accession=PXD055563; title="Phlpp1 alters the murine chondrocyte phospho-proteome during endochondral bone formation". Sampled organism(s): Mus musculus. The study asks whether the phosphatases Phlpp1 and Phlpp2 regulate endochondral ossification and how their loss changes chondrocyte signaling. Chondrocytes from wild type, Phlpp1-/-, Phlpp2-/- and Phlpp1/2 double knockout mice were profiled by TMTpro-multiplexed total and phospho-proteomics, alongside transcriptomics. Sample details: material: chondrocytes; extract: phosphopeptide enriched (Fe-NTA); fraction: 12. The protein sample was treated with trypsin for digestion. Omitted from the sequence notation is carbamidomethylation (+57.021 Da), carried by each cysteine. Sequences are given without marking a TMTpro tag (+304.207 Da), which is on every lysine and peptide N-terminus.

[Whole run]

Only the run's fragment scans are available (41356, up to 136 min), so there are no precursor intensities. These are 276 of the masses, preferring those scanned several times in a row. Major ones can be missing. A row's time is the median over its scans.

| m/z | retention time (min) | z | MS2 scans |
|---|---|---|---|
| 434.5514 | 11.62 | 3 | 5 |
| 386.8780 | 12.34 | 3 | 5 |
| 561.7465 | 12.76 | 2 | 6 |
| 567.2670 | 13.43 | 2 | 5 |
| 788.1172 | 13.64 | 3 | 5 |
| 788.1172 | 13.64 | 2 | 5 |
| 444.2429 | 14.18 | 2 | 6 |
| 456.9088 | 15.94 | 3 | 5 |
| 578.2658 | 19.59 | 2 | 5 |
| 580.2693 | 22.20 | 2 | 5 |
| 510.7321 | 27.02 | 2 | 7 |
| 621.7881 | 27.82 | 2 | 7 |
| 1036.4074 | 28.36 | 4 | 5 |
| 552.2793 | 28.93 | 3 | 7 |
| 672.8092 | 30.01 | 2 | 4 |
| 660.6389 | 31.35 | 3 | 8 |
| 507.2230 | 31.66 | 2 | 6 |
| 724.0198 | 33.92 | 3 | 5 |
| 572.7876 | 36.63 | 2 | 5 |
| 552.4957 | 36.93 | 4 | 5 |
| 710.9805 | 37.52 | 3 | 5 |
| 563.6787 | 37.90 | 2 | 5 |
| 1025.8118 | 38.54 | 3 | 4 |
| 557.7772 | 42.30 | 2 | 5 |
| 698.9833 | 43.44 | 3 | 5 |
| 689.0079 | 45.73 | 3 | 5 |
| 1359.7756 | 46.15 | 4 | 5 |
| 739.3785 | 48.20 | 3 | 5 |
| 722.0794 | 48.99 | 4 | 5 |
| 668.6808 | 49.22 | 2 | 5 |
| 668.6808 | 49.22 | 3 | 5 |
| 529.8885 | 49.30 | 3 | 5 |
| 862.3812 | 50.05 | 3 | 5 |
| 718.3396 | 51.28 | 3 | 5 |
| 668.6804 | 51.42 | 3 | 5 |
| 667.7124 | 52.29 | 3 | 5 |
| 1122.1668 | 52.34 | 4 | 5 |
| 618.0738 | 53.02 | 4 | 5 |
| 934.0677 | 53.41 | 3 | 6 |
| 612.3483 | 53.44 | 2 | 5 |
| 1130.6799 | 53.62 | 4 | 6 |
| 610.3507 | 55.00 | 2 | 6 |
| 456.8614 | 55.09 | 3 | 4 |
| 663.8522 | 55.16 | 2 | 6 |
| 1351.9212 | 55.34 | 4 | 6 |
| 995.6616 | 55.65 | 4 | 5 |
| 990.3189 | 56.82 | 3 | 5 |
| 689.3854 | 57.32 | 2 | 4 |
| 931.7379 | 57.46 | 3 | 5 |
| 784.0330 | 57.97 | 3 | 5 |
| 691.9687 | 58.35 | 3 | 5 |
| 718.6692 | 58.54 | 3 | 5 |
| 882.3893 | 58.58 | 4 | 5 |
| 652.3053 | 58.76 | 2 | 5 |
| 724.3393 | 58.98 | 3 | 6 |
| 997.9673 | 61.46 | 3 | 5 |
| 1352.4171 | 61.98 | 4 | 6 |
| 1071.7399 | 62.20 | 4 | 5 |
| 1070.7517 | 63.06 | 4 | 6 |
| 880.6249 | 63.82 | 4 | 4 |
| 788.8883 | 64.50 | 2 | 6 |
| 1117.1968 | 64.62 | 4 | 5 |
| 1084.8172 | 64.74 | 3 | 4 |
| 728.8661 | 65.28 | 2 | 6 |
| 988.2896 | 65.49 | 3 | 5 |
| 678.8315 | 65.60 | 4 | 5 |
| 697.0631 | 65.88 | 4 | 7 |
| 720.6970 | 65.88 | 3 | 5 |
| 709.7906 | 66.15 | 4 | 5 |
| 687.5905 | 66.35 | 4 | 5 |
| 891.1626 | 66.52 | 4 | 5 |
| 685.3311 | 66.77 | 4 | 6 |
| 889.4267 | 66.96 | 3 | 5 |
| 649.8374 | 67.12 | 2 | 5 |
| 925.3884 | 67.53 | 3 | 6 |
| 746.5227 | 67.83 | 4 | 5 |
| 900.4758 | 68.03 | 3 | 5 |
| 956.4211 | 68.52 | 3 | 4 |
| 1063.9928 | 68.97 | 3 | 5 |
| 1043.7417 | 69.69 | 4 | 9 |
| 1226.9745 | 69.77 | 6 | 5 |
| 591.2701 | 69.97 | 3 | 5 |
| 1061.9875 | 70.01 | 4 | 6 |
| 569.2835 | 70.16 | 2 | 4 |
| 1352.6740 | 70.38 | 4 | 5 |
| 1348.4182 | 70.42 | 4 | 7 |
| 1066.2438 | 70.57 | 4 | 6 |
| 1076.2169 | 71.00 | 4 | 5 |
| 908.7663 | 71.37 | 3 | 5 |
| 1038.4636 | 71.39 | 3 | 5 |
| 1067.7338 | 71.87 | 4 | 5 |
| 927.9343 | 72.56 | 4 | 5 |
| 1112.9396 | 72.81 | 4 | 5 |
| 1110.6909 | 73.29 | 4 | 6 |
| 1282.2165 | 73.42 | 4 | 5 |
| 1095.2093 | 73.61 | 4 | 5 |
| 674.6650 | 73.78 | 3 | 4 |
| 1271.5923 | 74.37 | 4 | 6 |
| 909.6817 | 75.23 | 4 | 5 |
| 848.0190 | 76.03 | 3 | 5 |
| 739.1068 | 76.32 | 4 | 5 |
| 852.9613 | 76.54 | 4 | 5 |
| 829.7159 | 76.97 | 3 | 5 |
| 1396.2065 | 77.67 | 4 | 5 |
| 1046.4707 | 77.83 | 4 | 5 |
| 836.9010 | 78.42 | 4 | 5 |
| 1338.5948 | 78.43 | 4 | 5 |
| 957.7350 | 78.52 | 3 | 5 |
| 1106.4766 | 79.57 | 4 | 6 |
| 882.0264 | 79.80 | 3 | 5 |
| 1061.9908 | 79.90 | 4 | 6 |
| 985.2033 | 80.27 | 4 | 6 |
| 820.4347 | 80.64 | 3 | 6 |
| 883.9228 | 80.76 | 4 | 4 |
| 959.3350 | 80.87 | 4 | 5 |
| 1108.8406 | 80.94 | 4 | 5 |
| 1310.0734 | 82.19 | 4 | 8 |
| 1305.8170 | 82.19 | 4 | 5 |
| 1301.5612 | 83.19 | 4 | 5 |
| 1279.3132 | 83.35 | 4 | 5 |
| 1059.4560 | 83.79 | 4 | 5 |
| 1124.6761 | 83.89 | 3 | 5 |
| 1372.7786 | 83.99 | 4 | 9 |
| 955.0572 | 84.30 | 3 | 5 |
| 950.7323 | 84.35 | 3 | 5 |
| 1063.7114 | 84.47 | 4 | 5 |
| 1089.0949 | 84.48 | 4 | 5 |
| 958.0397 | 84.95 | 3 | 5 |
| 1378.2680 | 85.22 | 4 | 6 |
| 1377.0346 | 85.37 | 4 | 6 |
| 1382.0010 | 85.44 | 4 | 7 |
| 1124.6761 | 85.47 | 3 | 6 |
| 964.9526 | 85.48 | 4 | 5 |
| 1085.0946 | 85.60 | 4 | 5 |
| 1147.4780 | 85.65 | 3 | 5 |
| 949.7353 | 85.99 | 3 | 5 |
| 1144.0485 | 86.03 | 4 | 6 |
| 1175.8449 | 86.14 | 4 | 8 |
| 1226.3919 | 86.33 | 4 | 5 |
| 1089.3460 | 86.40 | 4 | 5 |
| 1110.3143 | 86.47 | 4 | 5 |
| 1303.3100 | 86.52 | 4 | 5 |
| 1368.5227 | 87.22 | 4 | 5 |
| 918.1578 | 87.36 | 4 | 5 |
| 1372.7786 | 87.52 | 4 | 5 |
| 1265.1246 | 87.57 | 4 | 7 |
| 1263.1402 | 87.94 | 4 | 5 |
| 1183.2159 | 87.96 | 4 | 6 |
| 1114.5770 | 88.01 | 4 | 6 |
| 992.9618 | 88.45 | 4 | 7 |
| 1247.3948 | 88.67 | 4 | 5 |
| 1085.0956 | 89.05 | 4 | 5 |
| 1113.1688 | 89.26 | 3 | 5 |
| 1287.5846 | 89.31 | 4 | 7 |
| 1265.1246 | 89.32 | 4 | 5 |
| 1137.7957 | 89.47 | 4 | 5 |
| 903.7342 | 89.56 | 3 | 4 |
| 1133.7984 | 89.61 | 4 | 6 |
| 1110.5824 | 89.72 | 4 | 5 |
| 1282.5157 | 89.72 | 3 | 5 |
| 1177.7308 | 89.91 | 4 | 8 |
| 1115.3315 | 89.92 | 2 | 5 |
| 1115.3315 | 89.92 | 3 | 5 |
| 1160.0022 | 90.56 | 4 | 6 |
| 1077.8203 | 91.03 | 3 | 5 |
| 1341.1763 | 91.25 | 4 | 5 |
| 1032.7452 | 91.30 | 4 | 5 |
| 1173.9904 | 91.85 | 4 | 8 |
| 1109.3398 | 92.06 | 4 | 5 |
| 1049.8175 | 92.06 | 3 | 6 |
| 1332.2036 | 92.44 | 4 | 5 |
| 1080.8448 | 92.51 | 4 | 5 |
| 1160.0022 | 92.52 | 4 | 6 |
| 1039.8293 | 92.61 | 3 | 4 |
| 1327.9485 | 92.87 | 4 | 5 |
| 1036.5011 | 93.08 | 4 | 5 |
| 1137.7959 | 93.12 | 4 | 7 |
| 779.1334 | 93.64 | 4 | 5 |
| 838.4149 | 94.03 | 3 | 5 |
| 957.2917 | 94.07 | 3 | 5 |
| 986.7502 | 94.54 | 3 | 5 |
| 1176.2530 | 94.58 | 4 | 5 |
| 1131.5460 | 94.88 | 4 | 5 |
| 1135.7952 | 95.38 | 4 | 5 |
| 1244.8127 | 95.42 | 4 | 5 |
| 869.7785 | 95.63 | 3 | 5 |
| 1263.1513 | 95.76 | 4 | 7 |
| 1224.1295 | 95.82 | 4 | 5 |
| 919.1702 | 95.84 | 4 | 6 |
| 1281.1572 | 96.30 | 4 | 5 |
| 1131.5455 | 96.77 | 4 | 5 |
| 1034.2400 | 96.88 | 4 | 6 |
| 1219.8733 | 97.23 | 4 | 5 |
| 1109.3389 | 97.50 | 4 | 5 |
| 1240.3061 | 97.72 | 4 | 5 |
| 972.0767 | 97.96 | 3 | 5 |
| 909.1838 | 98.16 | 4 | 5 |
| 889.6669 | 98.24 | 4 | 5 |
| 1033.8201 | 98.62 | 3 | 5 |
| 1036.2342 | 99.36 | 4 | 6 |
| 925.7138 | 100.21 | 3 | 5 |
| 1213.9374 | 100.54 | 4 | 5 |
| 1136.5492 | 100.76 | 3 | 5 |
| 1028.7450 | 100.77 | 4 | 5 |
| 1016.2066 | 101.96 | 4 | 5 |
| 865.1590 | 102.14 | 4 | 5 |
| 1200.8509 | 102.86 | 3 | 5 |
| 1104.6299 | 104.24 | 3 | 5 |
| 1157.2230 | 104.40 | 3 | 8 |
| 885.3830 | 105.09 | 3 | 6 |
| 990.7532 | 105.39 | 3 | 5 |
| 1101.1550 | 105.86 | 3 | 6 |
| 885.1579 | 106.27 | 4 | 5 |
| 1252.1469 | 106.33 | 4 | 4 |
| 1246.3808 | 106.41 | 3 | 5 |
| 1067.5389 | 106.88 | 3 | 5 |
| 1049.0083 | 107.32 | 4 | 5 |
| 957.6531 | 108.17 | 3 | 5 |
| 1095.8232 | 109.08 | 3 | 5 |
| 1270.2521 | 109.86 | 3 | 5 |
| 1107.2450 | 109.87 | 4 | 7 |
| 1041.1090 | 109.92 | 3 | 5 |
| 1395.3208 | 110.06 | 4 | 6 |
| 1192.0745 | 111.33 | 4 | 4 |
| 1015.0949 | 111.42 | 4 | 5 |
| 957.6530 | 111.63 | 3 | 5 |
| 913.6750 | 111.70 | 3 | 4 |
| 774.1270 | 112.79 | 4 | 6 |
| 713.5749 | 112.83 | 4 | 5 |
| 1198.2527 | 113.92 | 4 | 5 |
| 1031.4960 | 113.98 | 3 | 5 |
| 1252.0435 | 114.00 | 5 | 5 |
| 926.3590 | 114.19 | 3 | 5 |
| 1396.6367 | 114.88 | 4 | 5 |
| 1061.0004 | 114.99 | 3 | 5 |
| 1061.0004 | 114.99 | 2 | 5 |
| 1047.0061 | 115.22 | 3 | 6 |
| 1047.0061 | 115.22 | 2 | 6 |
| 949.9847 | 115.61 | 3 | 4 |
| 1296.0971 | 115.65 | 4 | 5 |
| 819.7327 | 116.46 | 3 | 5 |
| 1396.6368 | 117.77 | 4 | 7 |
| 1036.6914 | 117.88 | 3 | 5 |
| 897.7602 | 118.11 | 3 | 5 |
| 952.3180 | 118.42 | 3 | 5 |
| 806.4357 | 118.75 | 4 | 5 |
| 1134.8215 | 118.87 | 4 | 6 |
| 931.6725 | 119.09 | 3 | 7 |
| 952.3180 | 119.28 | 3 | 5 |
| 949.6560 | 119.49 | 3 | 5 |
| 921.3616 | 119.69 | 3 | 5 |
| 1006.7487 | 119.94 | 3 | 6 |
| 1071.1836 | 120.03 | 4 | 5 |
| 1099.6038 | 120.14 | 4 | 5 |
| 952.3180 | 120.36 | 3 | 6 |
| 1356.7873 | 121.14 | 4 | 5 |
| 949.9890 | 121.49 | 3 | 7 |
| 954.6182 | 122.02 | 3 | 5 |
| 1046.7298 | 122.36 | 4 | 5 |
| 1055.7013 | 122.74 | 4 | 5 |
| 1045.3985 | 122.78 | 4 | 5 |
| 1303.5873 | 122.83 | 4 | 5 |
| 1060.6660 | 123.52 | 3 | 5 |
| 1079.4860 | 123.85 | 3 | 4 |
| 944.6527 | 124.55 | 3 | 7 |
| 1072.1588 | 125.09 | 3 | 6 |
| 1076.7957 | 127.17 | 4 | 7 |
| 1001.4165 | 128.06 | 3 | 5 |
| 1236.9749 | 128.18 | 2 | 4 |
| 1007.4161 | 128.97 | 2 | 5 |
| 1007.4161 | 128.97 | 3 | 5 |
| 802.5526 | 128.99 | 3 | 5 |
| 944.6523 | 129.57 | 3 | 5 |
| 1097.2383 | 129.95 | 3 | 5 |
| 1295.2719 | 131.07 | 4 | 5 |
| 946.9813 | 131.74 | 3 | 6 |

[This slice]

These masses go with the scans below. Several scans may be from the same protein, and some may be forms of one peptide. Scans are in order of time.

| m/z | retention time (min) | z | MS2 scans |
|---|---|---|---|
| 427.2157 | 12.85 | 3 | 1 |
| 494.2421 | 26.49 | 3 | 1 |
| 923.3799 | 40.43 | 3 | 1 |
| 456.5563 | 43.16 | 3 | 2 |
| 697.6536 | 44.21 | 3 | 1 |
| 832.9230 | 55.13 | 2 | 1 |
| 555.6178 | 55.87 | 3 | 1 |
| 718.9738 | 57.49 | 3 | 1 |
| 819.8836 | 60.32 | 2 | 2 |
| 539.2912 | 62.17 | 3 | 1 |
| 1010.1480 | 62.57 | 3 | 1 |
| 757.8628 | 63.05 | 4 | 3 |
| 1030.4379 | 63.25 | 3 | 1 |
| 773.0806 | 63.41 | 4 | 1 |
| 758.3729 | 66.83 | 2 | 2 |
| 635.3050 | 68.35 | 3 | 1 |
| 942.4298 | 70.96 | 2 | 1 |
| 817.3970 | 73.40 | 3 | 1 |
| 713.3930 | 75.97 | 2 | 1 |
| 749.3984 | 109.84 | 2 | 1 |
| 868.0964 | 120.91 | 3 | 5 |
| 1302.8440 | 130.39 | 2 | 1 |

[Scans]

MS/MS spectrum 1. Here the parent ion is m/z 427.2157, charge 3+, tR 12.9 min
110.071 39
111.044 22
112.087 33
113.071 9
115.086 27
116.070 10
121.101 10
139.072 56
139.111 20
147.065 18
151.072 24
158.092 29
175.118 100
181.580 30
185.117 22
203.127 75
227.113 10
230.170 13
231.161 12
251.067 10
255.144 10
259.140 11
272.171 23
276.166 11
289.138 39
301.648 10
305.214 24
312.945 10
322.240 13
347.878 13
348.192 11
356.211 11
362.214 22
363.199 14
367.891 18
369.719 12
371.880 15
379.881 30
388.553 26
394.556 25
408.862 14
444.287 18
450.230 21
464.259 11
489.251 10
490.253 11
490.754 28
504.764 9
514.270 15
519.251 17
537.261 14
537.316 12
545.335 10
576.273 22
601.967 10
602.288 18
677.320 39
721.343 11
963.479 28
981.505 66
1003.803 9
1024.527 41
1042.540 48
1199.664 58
Peak assignments:
175.12 → y1
276.17 → y2
363.20 → y3
450.23 → y4
537.26 → y5
231.16 → b1²⁺
158.09 → y1-NH3
259.14 → y2-NH3
519.25 → y5-H2O
721.34 → y7-H3PO4
545.34 → b2-NH3
394.56 → precursor-H3PO4³⁺
112.09 → imm R-NH3
305.21 → whole tag
Likeliest peptide: RTT(ph)SSSTR (prob. 0.55); RTTS(ph)SSTR (prob. 0.35); RT(ph)TSSSTR (prob. 0.05)
Positional isomers that this scan does not fully resolve.
Protein: Keratin, type II cytoskeletal 1 (KRT1, P04264, Homo sapiens) (or a close relative), a common contaminant

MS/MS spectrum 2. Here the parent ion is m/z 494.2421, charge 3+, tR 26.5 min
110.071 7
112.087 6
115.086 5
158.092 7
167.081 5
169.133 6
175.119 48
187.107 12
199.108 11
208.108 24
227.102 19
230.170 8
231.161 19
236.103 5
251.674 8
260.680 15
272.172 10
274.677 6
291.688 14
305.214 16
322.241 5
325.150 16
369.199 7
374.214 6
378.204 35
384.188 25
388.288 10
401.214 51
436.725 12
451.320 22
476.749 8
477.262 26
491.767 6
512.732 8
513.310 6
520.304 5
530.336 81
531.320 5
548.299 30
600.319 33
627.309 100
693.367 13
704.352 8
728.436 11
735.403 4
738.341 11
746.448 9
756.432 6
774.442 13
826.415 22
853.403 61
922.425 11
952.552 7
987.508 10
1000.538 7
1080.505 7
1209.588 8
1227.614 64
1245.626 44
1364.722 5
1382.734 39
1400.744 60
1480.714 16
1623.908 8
Peak assignments:
175.12 → y1
401.21 → y3
627.31 → y5
853.40 → y7
231.16 → b1²⁺
1080.51 → b6
158.09 → y1-NH3
384.19 → y3-NH3
738.34 → y6-H2O
922.43 → y8-H3PO4
530.34 → b2-H3PO4
756.43 → b4-H3PO4
491.77 → b6-H3PO4²⁺
600.32 → a2
1480.71 → precursor
112.09 → imm R-NH3
305.21 → whole tag
Likeliest peptide: RS(ph)PEPEPER (prob. 0.99)
Protein: Prolyl 3-hydroxylase 2 (P3h2, Q8CG71)

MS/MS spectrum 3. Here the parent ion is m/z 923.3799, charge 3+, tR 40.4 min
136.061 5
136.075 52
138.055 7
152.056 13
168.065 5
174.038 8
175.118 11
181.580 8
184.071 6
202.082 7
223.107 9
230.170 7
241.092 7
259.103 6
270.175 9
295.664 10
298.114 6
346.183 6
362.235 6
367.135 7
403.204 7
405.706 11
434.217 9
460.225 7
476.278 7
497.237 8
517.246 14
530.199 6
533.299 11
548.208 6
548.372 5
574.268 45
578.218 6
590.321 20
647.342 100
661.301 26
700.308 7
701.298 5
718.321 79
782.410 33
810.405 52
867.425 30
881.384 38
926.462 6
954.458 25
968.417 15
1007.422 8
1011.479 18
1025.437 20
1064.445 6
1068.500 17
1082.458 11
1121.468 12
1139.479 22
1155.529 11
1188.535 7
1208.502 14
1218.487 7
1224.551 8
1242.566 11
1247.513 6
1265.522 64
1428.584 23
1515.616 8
Peak assignments:
175.12 → y1
346.18 → y4
403.20 → y5
460.23 → y6
517.25 → y7
574.27 → y8
661.30 → y9
718.32 → y10
881.38 → y11
968.42 → y12
1025.44 → y13
1082.46 → y14
1139.48 → y15
362.24 → b1
476.28 → b3
533.30 → b4
590.32 → b5
647.34 → b6
810.41 → b7
867.43 → b8
954.46 → b9
1011.48 → b10
1068.50 → b11
1155.53 → b12
1242.57 → b13
700.31 → y10-H2O
701.30 → y10-NH3
1007.42 → y13-H2O
1064.45 → y14-H2O
1121.47 → y15-H2O
1208.50 → y16-H3PO4
1265.52 → y17-H3PO4
1428.58 → y18-H3PO4
1515.62 → y19-H3PO4
1224.55 → b13-H2O
782.41 → a7
926.46 → a9
184.07 → internal GSG-H2O
202.08 → internal GSG
259.10 → internal GSGG
136.08 → imm Y
Likeliest peptide: GGGGGGYGSGGSSYGS(ph)GGGSYGSGGGGGGGR (prob. 0.99)
Protein: Keratin, type II cytoskeletal 1 (KRT1, P04264, Homo sapiens) (or a close relative), a common contaminant

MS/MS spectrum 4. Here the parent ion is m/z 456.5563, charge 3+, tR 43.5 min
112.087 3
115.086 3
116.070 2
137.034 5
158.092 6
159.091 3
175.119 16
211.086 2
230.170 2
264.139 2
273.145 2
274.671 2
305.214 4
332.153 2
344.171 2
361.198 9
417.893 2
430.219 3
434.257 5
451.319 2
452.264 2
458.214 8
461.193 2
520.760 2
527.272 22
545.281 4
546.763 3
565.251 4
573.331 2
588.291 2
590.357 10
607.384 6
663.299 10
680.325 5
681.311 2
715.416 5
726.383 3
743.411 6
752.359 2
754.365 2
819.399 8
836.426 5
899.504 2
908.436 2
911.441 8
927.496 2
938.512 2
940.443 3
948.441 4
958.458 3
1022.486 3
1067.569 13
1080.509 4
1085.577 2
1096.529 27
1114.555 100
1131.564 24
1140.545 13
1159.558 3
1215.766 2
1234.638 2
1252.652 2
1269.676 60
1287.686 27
Peak assignments:
175.12 → y1
344.17 → y7²⁺
434.26 → b1
681.31 → b3
752.36 → b4
158.09 → y1-NH3
663.30 → b3-H2O
112.09 → imm R-NH3
305.21 → whole tag
Likeliest peptide: ECSASAPEGR (prob. 0.90)
Protein: RIIa domain-containing protein 1 (Riiad1, Q3KNY5)

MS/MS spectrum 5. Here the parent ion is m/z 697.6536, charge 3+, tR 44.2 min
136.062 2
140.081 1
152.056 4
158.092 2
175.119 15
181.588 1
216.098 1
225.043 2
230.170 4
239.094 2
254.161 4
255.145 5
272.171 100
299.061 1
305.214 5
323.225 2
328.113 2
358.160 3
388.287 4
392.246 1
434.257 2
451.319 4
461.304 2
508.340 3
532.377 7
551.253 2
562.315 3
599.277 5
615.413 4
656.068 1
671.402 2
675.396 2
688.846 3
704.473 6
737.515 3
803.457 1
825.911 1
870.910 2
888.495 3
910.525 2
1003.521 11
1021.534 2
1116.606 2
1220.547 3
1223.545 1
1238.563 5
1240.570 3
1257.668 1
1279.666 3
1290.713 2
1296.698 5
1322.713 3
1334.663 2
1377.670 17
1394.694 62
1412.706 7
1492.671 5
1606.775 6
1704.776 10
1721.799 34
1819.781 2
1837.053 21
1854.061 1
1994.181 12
Peak assignments:
175.12 → y1
272.17 → y2
599.28 → y5
392.25 → b1
551.25 → b6²⁺
1492.67 → b9
1819.78 → b12
158.09 → y1-NH3
254.16 → y2-H2O
255.15 → y2-NH3
888.50 → b5-H3PO4
1003.52 → b6-H3PO4
1116.61 → b7-H3PO4
1279.67 → b8-H3PO4
1394.69 → b9-H3PO4
1606.78 → b11-H3PO4
1721.80 → b12-H3PO4
328.11 → internal DPD
305.21 → whole tag
Likeliest peptide: SRS(ph)RDDLYDPDDPR (prob. 0.95)
Protein: Lipolysis-stimulated lipoprotein receptor (Lsr, Q99KG5)

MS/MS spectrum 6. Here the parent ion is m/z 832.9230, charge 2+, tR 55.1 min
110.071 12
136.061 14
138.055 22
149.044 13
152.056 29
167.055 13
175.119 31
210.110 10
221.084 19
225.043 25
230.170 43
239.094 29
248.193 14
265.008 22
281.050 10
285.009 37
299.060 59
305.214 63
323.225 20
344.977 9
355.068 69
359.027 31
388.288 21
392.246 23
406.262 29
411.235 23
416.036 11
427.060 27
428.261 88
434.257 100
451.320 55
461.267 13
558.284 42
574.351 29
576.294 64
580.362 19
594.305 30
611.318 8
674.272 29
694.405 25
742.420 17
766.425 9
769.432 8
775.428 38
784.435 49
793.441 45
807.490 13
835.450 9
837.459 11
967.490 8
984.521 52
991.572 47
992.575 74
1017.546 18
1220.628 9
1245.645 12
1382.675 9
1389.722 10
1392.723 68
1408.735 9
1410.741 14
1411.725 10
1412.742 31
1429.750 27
Peak assignments:
451.32 → y1
580.36 → y2
694.41 → y3
807.49 → y4
991.57 → y6
392.25 → b1
674.27 → b3
461.27 → b2-H3PO4
576.29 → b3-H3PO4
305.21 → whole tag
Likeliest peptide: SS(ph)DPSLNEK (prob. 0.98)
Protein: Phosphatidylinositol-3,5-bisphosphate 3-phosphatase MTMR3 (Mtmr3, Q8K296)

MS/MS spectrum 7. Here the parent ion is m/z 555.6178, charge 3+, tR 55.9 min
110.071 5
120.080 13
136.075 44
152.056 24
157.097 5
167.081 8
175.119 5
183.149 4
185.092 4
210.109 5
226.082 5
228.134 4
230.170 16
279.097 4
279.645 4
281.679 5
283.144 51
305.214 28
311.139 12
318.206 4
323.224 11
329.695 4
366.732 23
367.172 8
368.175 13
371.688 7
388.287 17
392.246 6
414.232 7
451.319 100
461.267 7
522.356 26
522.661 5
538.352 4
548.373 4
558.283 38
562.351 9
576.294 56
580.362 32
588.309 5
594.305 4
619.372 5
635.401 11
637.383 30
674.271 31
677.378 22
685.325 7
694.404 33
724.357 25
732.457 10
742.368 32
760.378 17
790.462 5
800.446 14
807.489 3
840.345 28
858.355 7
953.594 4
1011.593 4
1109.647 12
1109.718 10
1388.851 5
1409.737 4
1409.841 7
Same neutral mass as scan 6, in a different charge state. The peaks in common include scan 6's b1, b3, y1, y2, y3 and y4.
Peak assignments:
451.32 → y1
580.36 → y2
694.40 → y3
807.49 → y4
392.25 → b1
674.27 → b3
858.36 → b5
562.35 → y2-H2O
281.68 → y2-H2O²⁺
677.38 → y3-NH3
790.46 → y4-NH3
588.31 → y8-H3PO4²⁺
461.27 → b2-H3PO4
576.29 → b3-H3PO4
760.38 → b5-H3PO4
840.35 → b5-H2O
305.21 → whole tag
Likeliest peptide: SS(ph)DPSLNEK (prob. 0.98)
Protein: Phosphatidylinositol-3,5-bisphosphate 3-phosphatase MTMR3 (Mtmr3, Q8K296)

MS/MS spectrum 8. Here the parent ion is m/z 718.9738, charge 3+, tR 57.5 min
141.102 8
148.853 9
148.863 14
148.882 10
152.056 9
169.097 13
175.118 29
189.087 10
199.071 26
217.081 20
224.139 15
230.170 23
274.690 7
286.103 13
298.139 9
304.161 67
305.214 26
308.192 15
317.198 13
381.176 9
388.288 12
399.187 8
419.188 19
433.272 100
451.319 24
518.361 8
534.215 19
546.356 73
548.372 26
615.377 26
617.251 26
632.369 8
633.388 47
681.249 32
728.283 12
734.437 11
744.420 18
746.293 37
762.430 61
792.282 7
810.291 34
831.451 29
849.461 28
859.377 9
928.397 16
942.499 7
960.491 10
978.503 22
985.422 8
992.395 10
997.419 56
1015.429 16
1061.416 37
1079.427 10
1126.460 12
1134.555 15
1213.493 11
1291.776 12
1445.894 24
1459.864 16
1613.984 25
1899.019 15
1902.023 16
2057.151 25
Peak assignments:
175.12 → y1
304.16 → y2
419.19 → y3
534.22 → y4
681.25 → y5
810.29 → y6
433.27 → b1
546.36 → b2
633.39 → b3
762.43 → b4
849.46 → b5
978.50 → b6
617.25 → y5-CH4SO
746.29 → y6-CH4SO
792.28 → y6-H2O
859.38 → y7-CH4SO
992.40 → y8-H3PO4
1079.43 → y9-H3PO4
615.38 → b3-H2O
744.42 → b4-H2O
831.45 → b5-H2O
960.49 → b6-H2O
1134.56 → b8-H3PO4
518.36 → a2
734.44 → a4
189.09 → internal SE-CO
199.07 → internal SE-H2O
217.08 → internal SE
305.21 → whole tag
Likeliest peptide: QLSESESS(ph)LEM(ox)DDER (prob. 0.80); QLSESES(ph)SLEM(ox)DDER (prob. 0.15)
Positional isomers that this scan does not fully resolve.
Protein: Coiled-coil domain-containing protein 6 (Ccdc6, D3YZP9)

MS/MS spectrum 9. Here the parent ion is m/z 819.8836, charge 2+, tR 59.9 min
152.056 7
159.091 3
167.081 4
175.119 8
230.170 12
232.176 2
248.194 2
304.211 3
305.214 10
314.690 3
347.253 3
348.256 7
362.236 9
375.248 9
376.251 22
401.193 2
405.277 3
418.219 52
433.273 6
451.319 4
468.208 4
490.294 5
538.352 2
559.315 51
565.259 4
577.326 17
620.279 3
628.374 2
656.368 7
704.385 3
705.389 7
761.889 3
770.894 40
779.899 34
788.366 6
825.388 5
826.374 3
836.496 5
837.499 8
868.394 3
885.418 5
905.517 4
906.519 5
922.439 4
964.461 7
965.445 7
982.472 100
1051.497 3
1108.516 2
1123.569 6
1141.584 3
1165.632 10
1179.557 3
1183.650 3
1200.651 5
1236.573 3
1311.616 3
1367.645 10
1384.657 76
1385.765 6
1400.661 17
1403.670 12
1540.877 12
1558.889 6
Peak assignments:
175.12 → y1
418.22 → y3
620.28 → y5
788.37 → y7
885.42 → y8
982.47 → y9
362.24 → b1
433.27 → b2
490.29 → b3
401.19 → y3-NH3
868.39 → y8-NH3
964.46 → y9-H2O
965.45 → y9-NH3
1051.50 → y10-H3PO4
1108.52 → y11-H3PO4
1179.56 → y12-H3PO4
559.32 → b4-H3PO4
656.37 → b5-H3PO4
1123.57 → b10-H3PO4
405.28 → a2
770.89 → precursor-H3PO4²⁺
468.21 → internal PPASD
565.26 → internal PPPASD
159.09 → imm W
305.21 → whole tag
Likeliest peptide: GAGS(ph)PPPASDWGR (prob. 0.99)
Protein: F-box only protein 4 (Fbxo4, Q8CHQ0)

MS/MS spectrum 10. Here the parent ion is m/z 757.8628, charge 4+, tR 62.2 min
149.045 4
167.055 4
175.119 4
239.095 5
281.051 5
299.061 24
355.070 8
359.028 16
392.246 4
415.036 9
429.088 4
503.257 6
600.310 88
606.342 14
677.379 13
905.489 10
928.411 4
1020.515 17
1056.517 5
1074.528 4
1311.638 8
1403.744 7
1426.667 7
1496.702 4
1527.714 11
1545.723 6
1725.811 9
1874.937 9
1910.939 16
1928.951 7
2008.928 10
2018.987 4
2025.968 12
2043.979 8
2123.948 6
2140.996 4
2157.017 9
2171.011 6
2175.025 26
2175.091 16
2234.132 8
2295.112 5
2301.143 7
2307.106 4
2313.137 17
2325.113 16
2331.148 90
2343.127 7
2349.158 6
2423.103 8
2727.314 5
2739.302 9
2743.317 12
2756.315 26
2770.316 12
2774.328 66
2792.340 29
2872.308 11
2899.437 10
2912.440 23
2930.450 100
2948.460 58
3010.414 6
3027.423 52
Peak assignments:
175.12 → y1
503.26 → y5
600.31 → y6
2008.93 → y19
2123.95 → y20
2423.10 → y23
392.25 → b1
606.34 → b3
677.38 → b4
905.49 → b6
1020.52 → b7
1403.74 → b10
1874.94 → b15
2018.99 → b17
2175.09 → b18
1056.52 → y11-H3PO4
1527.71 → y16-H3PO4
1910.94 → y19-H3PO4
2025.97 → y20-H3PO4
2141.00 → y21-H3PO4
2325.11 → y23-H3PO4
2331.15 → b20-H3PO4
Likeliest peptide: SVDALDDINRPGSTESGRSS(ph)PPSSGR (prob. 0.60); SVDALDDINRPGSTESGRS(ph)SPPSSGR (prob. 0.15); SVDALDDINRPGS(ph)TESGRSSPPSSGR (prob. 0.10); SVDALDDINRPGSTES(ph)GRSSPPSSGR (prob. 0.10)
Positional isomers that this scan does not fully resolve.
Protein: Lipolysis-stimulated lipoprotein receptor (Lsr, Q99KG5)

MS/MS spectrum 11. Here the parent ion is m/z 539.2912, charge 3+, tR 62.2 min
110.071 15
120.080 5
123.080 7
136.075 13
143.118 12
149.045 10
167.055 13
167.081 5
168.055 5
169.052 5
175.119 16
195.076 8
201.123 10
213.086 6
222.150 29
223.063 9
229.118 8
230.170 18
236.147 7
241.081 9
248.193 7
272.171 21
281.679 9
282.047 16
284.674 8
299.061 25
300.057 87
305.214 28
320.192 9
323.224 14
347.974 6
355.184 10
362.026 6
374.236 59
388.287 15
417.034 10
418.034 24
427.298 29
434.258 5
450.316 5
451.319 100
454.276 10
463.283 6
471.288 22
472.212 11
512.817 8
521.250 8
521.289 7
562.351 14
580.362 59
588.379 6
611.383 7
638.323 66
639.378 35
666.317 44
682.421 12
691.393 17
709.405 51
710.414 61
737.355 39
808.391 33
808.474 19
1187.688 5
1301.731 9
Peak assignments:
451.32 → y1
580.36 → y2
709.41 → y3
808.47 → y4
472.21 → b1
666.32 → b3
737.36 → b4
808.39 → b5
562.35 → y2-H2O
281.68 → y2-H2O²⁺
691.39 → y3-H2O
471.29 → b2-H3PO4
639.38 → b4-H3PO4
710.41 → b5-H3PO4
638.32 → a3
201.12 → internal VE-CO
229.12 → internal VE
305.21 → whole tag
Likeliest peptide: S(ph)PPAAVEEK (prob. 0.99)
Protein: Zinc finger protein 618 (Znf618, Q80YY7)

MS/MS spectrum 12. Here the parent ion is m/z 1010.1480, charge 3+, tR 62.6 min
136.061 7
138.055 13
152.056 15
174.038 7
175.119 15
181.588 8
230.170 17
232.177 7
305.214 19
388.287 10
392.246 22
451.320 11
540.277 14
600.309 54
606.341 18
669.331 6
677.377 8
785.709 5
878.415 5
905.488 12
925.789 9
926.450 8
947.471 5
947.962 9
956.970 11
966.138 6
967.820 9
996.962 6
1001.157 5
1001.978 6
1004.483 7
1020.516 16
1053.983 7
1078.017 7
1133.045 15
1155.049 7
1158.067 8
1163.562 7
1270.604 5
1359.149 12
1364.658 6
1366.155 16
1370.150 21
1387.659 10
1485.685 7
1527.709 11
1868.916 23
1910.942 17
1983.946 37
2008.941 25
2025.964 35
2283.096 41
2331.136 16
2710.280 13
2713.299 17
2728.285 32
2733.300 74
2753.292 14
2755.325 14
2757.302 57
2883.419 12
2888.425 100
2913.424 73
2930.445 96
Peak assignments:
175.12 → y1
600.31 → y6
392.25 → b1
606.34 → b3
677.38 → b4
905.49 → b6
1020.52 → b7
2710.28 → b23
669.33 → y7-H3PO4
1527.71 → y16-H3PO4
1910.94 → y19-H3PO4
2025.96 → y20-H3PO4
2331.14 → b20-H3PO4
305.21 → whole tag
Likeliest peptide: SVDALDDINRPGSTESGRSS(ph)PPSSGR (prob. 0.75)
Protein: Lipolysis-stimulated lipoprotein receptor (Lsr, Q99KG5), if the peptide is right

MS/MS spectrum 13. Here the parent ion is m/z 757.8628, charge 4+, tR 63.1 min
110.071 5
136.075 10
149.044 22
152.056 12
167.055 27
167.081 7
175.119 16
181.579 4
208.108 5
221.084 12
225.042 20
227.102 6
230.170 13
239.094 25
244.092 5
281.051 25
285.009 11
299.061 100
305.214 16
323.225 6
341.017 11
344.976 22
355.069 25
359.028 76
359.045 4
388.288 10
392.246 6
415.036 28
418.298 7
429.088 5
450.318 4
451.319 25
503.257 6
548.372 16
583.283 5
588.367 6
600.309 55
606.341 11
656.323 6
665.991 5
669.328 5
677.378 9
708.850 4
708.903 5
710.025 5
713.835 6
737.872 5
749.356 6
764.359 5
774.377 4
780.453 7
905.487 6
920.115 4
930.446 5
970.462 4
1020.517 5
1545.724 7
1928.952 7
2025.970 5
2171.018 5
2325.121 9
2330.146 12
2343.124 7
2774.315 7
Peak assignments:
175.12 → y1
503.26 → y5
600.31 → y6
774.38 → y8
392.25 → b1
606.34 → b3
677.38 → b4
905.49 → b6
1020.52 → b7
583.28 → y6-NH3
669.33 → y7-H2O
970.46 → y10-NH3
764.36 → y16-H3PO4²⁺
2025.97 → y20-H3PO4
2325.12 → y23-H3PO4
305.21 → whole tag
Likeliest peptide: SVDALDDINRPGSTES(ph)GRSSPPSSGR (prob. 0.30); SVDALDDINRPGS(ph)TESGRSSPPSSGR (prob. 0.30); SVDALDDINRPGST(ph)ESGRSSPPSSGR (prob. 0.20); SVDALDDINRPGSTESGRSS(ph)PPSSGR (prob. 0.10)
Positional isomers that this scan does not fully resolve.
Protein: Lipolysis-stimulated lipoprotein receptor (Lsr, Q99KG5)

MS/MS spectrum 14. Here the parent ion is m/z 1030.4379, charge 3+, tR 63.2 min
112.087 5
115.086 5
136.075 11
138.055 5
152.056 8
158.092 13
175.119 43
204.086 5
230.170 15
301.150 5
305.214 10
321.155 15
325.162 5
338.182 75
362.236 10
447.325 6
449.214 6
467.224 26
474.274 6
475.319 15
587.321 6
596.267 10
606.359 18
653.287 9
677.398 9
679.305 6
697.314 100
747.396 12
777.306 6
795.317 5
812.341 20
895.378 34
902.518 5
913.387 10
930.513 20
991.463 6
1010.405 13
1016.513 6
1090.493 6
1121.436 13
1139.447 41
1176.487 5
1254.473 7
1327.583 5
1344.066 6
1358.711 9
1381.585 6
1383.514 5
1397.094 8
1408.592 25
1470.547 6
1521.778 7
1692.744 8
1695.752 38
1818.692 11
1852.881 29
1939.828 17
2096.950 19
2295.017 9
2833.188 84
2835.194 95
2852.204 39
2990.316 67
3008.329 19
Peak assignments:
175.12 → y1
338.18 → y2
467.22 → y3
596.27 → y4
697.31 → y5
812.34 → y6
362.24 → b1
475.32 → b2
606.36 → b3
677.40 → b4
474.27 → b7²⁺
587.32 → b9²⁺
1358.71 → b11
1521.78 → b12
1852.88 → b15
991.46 → b16²⁺
2096.95 → b17
158.09 → y1-NH3
321.16 → y2-NH3
449.21 → y3-H2O
679.31 → y5-H2O
795.32 → y6-NH3
895.38 → y7-H3PO4
1010.41 → y8-H3PO4
1139.45 → y9-H3PO4
1254.47 → y10-H3PO4
1383.51 → y11-H3PO4
1470.55 → y12-H3PO4
1818.69 → y15-H3PO4
930.51 → b7-NH3
1090.49 → b18-H3PO4²⁺
2295.02 → b19-H3PO4
1327.58 → b22-H3PO4²⁺
447.33 → a2
112.09 → imm R-NH3
136.08 → imm Y
305.21 → whole tag
Likeliest peptide: GLMAGGRPEGQYSEDEDT(ph)DTEEYR (prob. 0.99)
Protein: Chaperone Ric-8A (Ric8a, Q3TIR3)

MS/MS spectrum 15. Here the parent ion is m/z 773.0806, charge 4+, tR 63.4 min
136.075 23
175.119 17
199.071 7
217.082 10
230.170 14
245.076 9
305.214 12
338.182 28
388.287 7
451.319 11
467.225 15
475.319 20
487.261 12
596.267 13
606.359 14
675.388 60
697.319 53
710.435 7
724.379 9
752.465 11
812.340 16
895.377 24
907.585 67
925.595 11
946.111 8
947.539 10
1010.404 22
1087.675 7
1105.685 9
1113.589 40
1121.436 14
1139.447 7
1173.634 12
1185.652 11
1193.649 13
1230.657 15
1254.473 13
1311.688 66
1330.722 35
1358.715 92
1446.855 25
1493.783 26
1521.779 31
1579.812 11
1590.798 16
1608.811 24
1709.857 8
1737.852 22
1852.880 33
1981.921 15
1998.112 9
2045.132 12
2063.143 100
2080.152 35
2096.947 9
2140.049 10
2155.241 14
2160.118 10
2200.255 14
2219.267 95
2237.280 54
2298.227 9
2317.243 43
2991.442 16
The same neutral mass as scan 14, in a different charge state and at about the same time. Shared peaks include that scan's b15, b17, y1, y2, y3, y4, y5 and y6.
Peak assignments:
175.12 → y1
338.18 → y2
467.23 → y3
596.27 → y4
697.32 → y5
812.34 → y6
475.32 → b2
606.36 → b3
947.54 → b7
1173.63 → b9
1230.66 → b10
1358.72 → b11
1521.78 → b12
1608.81 → b13
1737.85 → b14
1852.88 → b15
1981.92 → b16
2096.95 → b17
895.38 → y7-H3PO4
1010.40 → y8-H3PO4
1139.45 → y9-H3PO4
1254.47 → y10-H3PO4
1590.80 → b13-H2O
1330.72 → a11
1493.78 → a12
1709.86 → a14
136.08 → imm Y
305.21 → whole tag
Likeliest peptide: GLMAGGRPEGQYSEDEDT(ph)DTEEYR (prob. 0.99)
Protein: Chaperone Ric-8A (Ric8a, Q3TIR3)

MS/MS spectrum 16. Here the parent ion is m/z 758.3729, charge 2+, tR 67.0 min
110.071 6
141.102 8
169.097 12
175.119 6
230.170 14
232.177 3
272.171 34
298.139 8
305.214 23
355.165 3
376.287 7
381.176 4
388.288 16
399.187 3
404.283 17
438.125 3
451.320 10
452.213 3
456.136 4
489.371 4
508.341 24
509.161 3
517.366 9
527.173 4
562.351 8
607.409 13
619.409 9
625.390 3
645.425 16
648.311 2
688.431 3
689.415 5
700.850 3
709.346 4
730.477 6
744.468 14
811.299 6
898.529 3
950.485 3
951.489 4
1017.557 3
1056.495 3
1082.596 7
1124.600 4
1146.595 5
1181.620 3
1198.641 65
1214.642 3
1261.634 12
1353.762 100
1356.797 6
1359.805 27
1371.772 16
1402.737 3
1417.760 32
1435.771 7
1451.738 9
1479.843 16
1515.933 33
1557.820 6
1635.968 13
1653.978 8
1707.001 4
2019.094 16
Peak assignments:
175.12 → y1
272.17 → y2
404.28 → b1
517.37 → b2
645.43 → b3
1146.60 → b8-H3PO4
376.29 → a1
489.37 → a2
305.21 → whole tag
Likeliest peptide: VIQPM(ox)GMS(ph)PR (prob. 0.60); VIQPMGM(ox)S(ph)PR (prob. 0.30)
Positional isomers that this scan does not fully resolve.
Protein: Chaperone Ric-8A (Ric8a, Q3TIR3)

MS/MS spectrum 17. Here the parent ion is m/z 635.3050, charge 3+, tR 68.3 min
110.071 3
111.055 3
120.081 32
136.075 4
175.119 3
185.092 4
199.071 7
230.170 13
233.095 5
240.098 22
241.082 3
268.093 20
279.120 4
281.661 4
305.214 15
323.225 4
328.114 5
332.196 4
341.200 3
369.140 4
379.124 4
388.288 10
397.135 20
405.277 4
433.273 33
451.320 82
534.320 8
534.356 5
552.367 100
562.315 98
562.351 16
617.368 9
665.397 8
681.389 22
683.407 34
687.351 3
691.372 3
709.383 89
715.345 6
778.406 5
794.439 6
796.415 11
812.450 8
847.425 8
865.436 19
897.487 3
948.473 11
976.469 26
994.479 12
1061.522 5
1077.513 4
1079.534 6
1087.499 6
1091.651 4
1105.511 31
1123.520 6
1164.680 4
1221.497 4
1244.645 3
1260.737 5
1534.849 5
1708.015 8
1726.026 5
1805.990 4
Peak assignments:
451.32 → y1
552.37 → y2
683.41 → y3
812.45 → y4
433.27 → b1
562.32 → b2
709.38 → b3
796.42 → b4
1221.50 → b7
534.36 → y2-H2O
665.40 → y3-H2O
794.44 → y4-H2O
691.37 → b3-H2O
778.41 → b4-H2O
865.44 → b5-H3PO4
994.48 → b6-H3PO4
1123.52 → b7-H3PO4
405.28 → a1
534.32 → a2
681.39 → a3
233.10 → internal MT
120.08 → imm F
305.21 → whole tag
Likeliest peptide: QEFSS(ph)EEMTK (prob. 0.95)
Protein: Vascular cell adhesion protein 1 (Vcam1, P29533)

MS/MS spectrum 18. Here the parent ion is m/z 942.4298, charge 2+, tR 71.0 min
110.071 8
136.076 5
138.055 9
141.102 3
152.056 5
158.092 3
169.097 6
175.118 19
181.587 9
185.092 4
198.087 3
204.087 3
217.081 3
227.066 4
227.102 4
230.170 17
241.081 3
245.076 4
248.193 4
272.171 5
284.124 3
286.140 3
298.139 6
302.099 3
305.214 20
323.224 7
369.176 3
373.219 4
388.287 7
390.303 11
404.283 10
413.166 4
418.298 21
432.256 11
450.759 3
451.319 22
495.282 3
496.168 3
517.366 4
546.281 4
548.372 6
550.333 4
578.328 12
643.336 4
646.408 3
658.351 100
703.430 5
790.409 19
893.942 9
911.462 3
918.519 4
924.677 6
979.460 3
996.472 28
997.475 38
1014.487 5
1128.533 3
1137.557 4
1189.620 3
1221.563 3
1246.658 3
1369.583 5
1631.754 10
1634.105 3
Peak assignments:
175.12 → y1
432.26 → y4
658.35 → y6
418.30 → b1
578.33 → b2
790.41 → b4
158.09 → y1-NH3
996.47 → y10-H3PO4
1128.53 → b8-H3PO4
390.30 → a1
550.33 → a2
227.10 → internal PE
284.12 → internal PEG
305.21 → whole tag
Likeliest peptide: ICPDPGS(ph)DPEGSLR (prob. 0.85)
Protein: General transcription factor 3C polypeptide 1 (Gtf3c1, Q8K284)

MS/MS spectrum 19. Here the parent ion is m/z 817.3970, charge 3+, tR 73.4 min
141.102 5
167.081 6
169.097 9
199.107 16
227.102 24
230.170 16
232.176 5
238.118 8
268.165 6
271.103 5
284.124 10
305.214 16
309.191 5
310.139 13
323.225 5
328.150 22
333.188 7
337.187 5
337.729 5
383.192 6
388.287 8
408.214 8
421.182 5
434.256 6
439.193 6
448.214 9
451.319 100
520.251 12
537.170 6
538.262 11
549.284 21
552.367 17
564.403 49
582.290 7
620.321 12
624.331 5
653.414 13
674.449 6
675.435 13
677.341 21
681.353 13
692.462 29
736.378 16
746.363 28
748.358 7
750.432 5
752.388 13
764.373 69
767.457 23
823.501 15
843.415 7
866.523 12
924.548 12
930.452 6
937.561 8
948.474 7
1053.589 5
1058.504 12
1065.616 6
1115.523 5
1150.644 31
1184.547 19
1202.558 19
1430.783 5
Peak assignments:
451.32 → y1
564.40 → y2
692.46 → y3
823.50 → y4
924.55 → y5
1053.59 → y6
1150.64 → y7
434.26 → b1
549.28 → b2
620.32 → b3
677.34 → b4
764.37 → b5
674.45 → y3-H2O
675.44 → y3-NH3
746.36 → b5-H2O
843.42 → b6-H2O
930.45 → b7-H2O
1058.50 → b8-H2O
1115.52 → b9-H2O
1202.56 → b10-H3PO4
736.38 → a5
199.11 → internal PE-CO
227.10 → internal PE
310.14 → internal PET-H2O
328.15 → internal PET
537.17 → internal PSQGS(ph)
305.21 → whole tag
Likeliest peptide: EDAGSPSQGS(ph)PETMQLK (prob. 0.85); EDAGSPS(ph)QGSPETMQLK (prob. 0.10)
Positional isomers that this scan does not fully resolve.
Protein: Y+L amino acid transporter 2 (Slc7a6, Q8BGK6)

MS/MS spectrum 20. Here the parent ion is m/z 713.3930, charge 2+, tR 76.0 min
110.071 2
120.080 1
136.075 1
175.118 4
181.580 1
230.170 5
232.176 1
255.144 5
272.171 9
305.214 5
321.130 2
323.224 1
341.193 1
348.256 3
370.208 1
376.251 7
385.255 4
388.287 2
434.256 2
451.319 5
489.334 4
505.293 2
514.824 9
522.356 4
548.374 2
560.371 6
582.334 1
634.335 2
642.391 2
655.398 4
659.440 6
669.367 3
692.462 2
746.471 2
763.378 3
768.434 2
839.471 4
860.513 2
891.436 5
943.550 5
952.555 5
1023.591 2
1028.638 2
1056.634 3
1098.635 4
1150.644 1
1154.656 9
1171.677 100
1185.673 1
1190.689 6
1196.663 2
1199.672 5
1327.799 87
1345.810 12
Peak assignments:
175.12 → y1
272.17 → y2
385.26 → y3
376.25 → b1
489.33 → b2
560.37 → b3
659.44 → b4
746.47 → b5
860.51 → b7
255.14 → y2-NH3
582.33 → y6-H3PO4
669.37 → y7-H3PO4
768.43 → y8-H3PO4
839.47 → y9-H3PO4
952.56 → y10-H3PO4
943.55 → b8-H3PO4
1056.63 → b9-H3PO4
348.26 → a1
305.21 → whole tag
Likeliest peptide: ALAVSGGT(ph)LPR (prob. 0.99)
Protein: General receptor for phosphoinositides 1-associated scaffold protein (Tamalin, Q9JJA9)

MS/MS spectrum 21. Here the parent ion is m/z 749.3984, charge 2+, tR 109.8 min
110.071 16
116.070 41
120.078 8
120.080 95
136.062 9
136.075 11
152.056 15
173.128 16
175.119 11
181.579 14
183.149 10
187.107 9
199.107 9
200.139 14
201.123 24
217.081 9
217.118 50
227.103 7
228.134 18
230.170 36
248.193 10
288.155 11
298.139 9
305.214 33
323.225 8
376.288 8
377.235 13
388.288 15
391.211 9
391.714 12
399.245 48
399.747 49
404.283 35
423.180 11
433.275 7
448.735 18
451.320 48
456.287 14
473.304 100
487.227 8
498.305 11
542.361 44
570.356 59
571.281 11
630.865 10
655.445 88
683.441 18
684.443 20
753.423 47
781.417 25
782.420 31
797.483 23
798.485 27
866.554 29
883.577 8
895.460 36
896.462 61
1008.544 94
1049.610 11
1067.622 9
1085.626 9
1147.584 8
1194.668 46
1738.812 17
Peak assignments:
116.07 → y1
217.12 → y2
404.28 → b1
571.28 → b2
781.42 → b4
895.46 → b5
1008.54 → b6
199.11 → y2-H2O
473.30 → b2-H3PO4
570.36 → b3-H3PO4
683.44 → b4-H3PO4
797.48 → b5-H3PO4
376.29 → a1
753.42 → a4
288.16 → internal LSS
305.21 → whole tag
Likeliest peptide: VS(ph)PLNLSSVTP (prob. 0.99)
Protein: Cell division cycle protein 23 homolog (Cdc23, Q8BGZ4)

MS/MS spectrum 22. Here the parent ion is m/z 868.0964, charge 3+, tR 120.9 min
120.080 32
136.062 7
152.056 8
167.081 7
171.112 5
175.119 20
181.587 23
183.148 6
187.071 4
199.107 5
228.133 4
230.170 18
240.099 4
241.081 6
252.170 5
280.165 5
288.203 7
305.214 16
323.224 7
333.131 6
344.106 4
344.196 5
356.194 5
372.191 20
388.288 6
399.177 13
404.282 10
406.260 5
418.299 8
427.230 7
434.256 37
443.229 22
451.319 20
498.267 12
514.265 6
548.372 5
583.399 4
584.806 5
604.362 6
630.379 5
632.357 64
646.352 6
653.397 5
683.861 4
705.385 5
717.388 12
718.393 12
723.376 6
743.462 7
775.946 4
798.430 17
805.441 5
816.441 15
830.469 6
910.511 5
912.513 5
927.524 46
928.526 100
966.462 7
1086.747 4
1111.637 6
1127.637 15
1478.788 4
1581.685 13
Peak assignments:
175.12 → y1
288.20 → y2
646.35 → y5
717.39 → y6
830.47 → y7
927.52 → y8
1127.64 → y10
434.26 → b1
632.36 → b3
798.43 → b5-H3PO4
406.26 → a1
604.36 → a3
305.21 → whole tag
Likeliest peptide: EPTPS(ph)IAS(ph)DISLPIATQELR (prob. 0.80); EPTPSIAS(ph)DIS(ph)LPIATQELR (prob. 0.20)
Positional isomers that this scan does not fully resolve.
Protein: Extended synaptotagmin-2 (Esyt2, Q3TZZ7)

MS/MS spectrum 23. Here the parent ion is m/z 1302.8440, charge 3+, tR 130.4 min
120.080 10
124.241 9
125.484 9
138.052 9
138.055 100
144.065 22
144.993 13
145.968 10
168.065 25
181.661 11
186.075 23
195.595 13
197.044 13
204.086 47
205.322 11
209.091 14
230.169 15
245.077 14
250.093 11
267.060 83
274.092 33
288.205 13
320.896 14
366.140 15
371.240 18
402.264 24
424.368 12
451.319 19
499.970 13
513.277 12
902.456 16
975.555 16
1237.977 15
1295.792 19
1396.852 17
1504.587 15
Peak assignments: -
Likeliest peptide: none found

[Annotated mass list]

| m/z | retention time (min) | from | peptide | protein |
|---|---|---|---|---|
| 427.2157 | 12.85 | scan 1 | RTT(ph)SSSTR (site uncertain) | KRT1 of Homo sapiens (or a close relative), a contaminant |
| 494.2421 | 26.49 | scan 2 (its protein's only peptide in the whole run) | RS(ph)PEPEPER | P3h2 (rests on one peptide) |
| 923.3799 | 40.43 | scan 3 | GGGGGGYGSGGSSYGS(ph)GGGSYGSGGGGGGGR | KRT1 of Homo sapiens (or a close relative), a contaminant |
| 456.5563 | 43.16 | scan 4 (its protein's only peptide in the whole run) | ECSASAPEGR | Riiad1 (rests on one peptide) |
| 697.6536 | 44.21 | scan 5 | SRS(ph)RDDLYDPDDPR | Lsr |
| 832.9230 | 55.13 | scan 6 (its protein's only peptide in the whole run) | SS(ph)DPSLNEK | Mtmr3 (rests on one peptide) |
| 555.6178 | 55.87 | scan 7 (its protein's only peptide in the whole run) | SS(ph)DPSLNEK | Mtmr3 (rests on one peptide) |
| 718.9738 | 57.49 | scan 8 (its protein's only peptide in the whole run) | QLSESESS(ph)LEM(ox)DDER (site uncertain) | Ccdc6 (rests on one peptide) |
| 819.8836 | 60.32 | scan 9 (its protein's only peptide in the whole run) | GAGS(ph)PPPASDWGR | Fbxo4 (rests on one peptide) |
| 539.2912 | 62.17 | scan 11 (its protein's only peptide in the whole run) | S(ph)PPAAVEEK | Znf618 (rests on one peptide) |
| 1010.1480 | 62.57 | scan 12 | SVDALDDINRPGSTESGRSS(ph)PPSSGR (uncertain) | Lsr, if the peptide is right |
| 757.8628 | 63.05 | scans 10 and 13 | SVDALDDINRPGSTESGRSS(ph)PPSSGR (site uncertain) | Lsr |
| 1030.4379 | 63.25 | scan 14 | GLMAGGRPEGQYSEDEDT(ph)DTEEYR | Ric8a |
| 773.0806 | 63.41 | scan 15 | GLMAGGRPEGQYSEDEDT(ph)DTEEYR | Ric8a |
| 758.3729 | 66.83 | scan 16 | VIQPM(ox)GMS(ph)PR (site uncertain) | Ric8a |
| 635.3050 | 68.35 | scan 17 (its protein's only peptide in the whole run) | QEFSS(ph)EEMTK | Vcam1 (rests on one peptide) |
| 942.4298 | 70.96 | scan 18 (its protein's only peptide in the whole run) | ICPDPGS(ph)DPEGSLR | Gtf3c1 (rests on one peptide) |
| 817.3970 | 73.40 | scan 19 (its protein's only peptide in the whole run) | EDAGSPSQGS(ph)PETMQLK (site uncertain) | Slc7a6 (rests on one peptide) |
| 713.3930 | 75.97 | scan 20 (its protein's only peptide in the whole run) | ALAVSGGT(ph)LPR | Tamalin (rests on one peptide) |
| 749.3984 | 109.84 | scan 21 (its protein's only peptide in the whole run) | VS(ph)PLNLSSVTP | Cdc23 (rests on one peptide) |
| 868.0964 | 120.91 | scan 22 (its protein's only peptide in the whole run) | EPTPS(ph)IAS(ph)DISLPIATQELR (site uncertain) | Esyt2 (rests on one peptide) |
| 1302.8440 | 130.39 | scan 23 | unknown | - |

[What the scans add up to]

- Scans 1 and 3: 2 peptides of Keratin, type II cytoskeletal 1 (KRT1, P04264, Homo sapiens), a common contaminant. These scans cover residues 30-37 and 519-549 of its 644 residues.
- Scans 5, 10 and 13: 2 peptides of Lipolysis-stimulated lipoprotein receptor (Lsr, Q99KG5). These scans cover residues 436-461 and 471-484 of its 594 residues. Scan 12 may belong here too.
- Scans 14, 15 and 16: 2 peptides of Chaperone Ric-8A (Ric8a, Q3TIR3). These scans cover residues 423-446 and 494-503 of its 530 residues.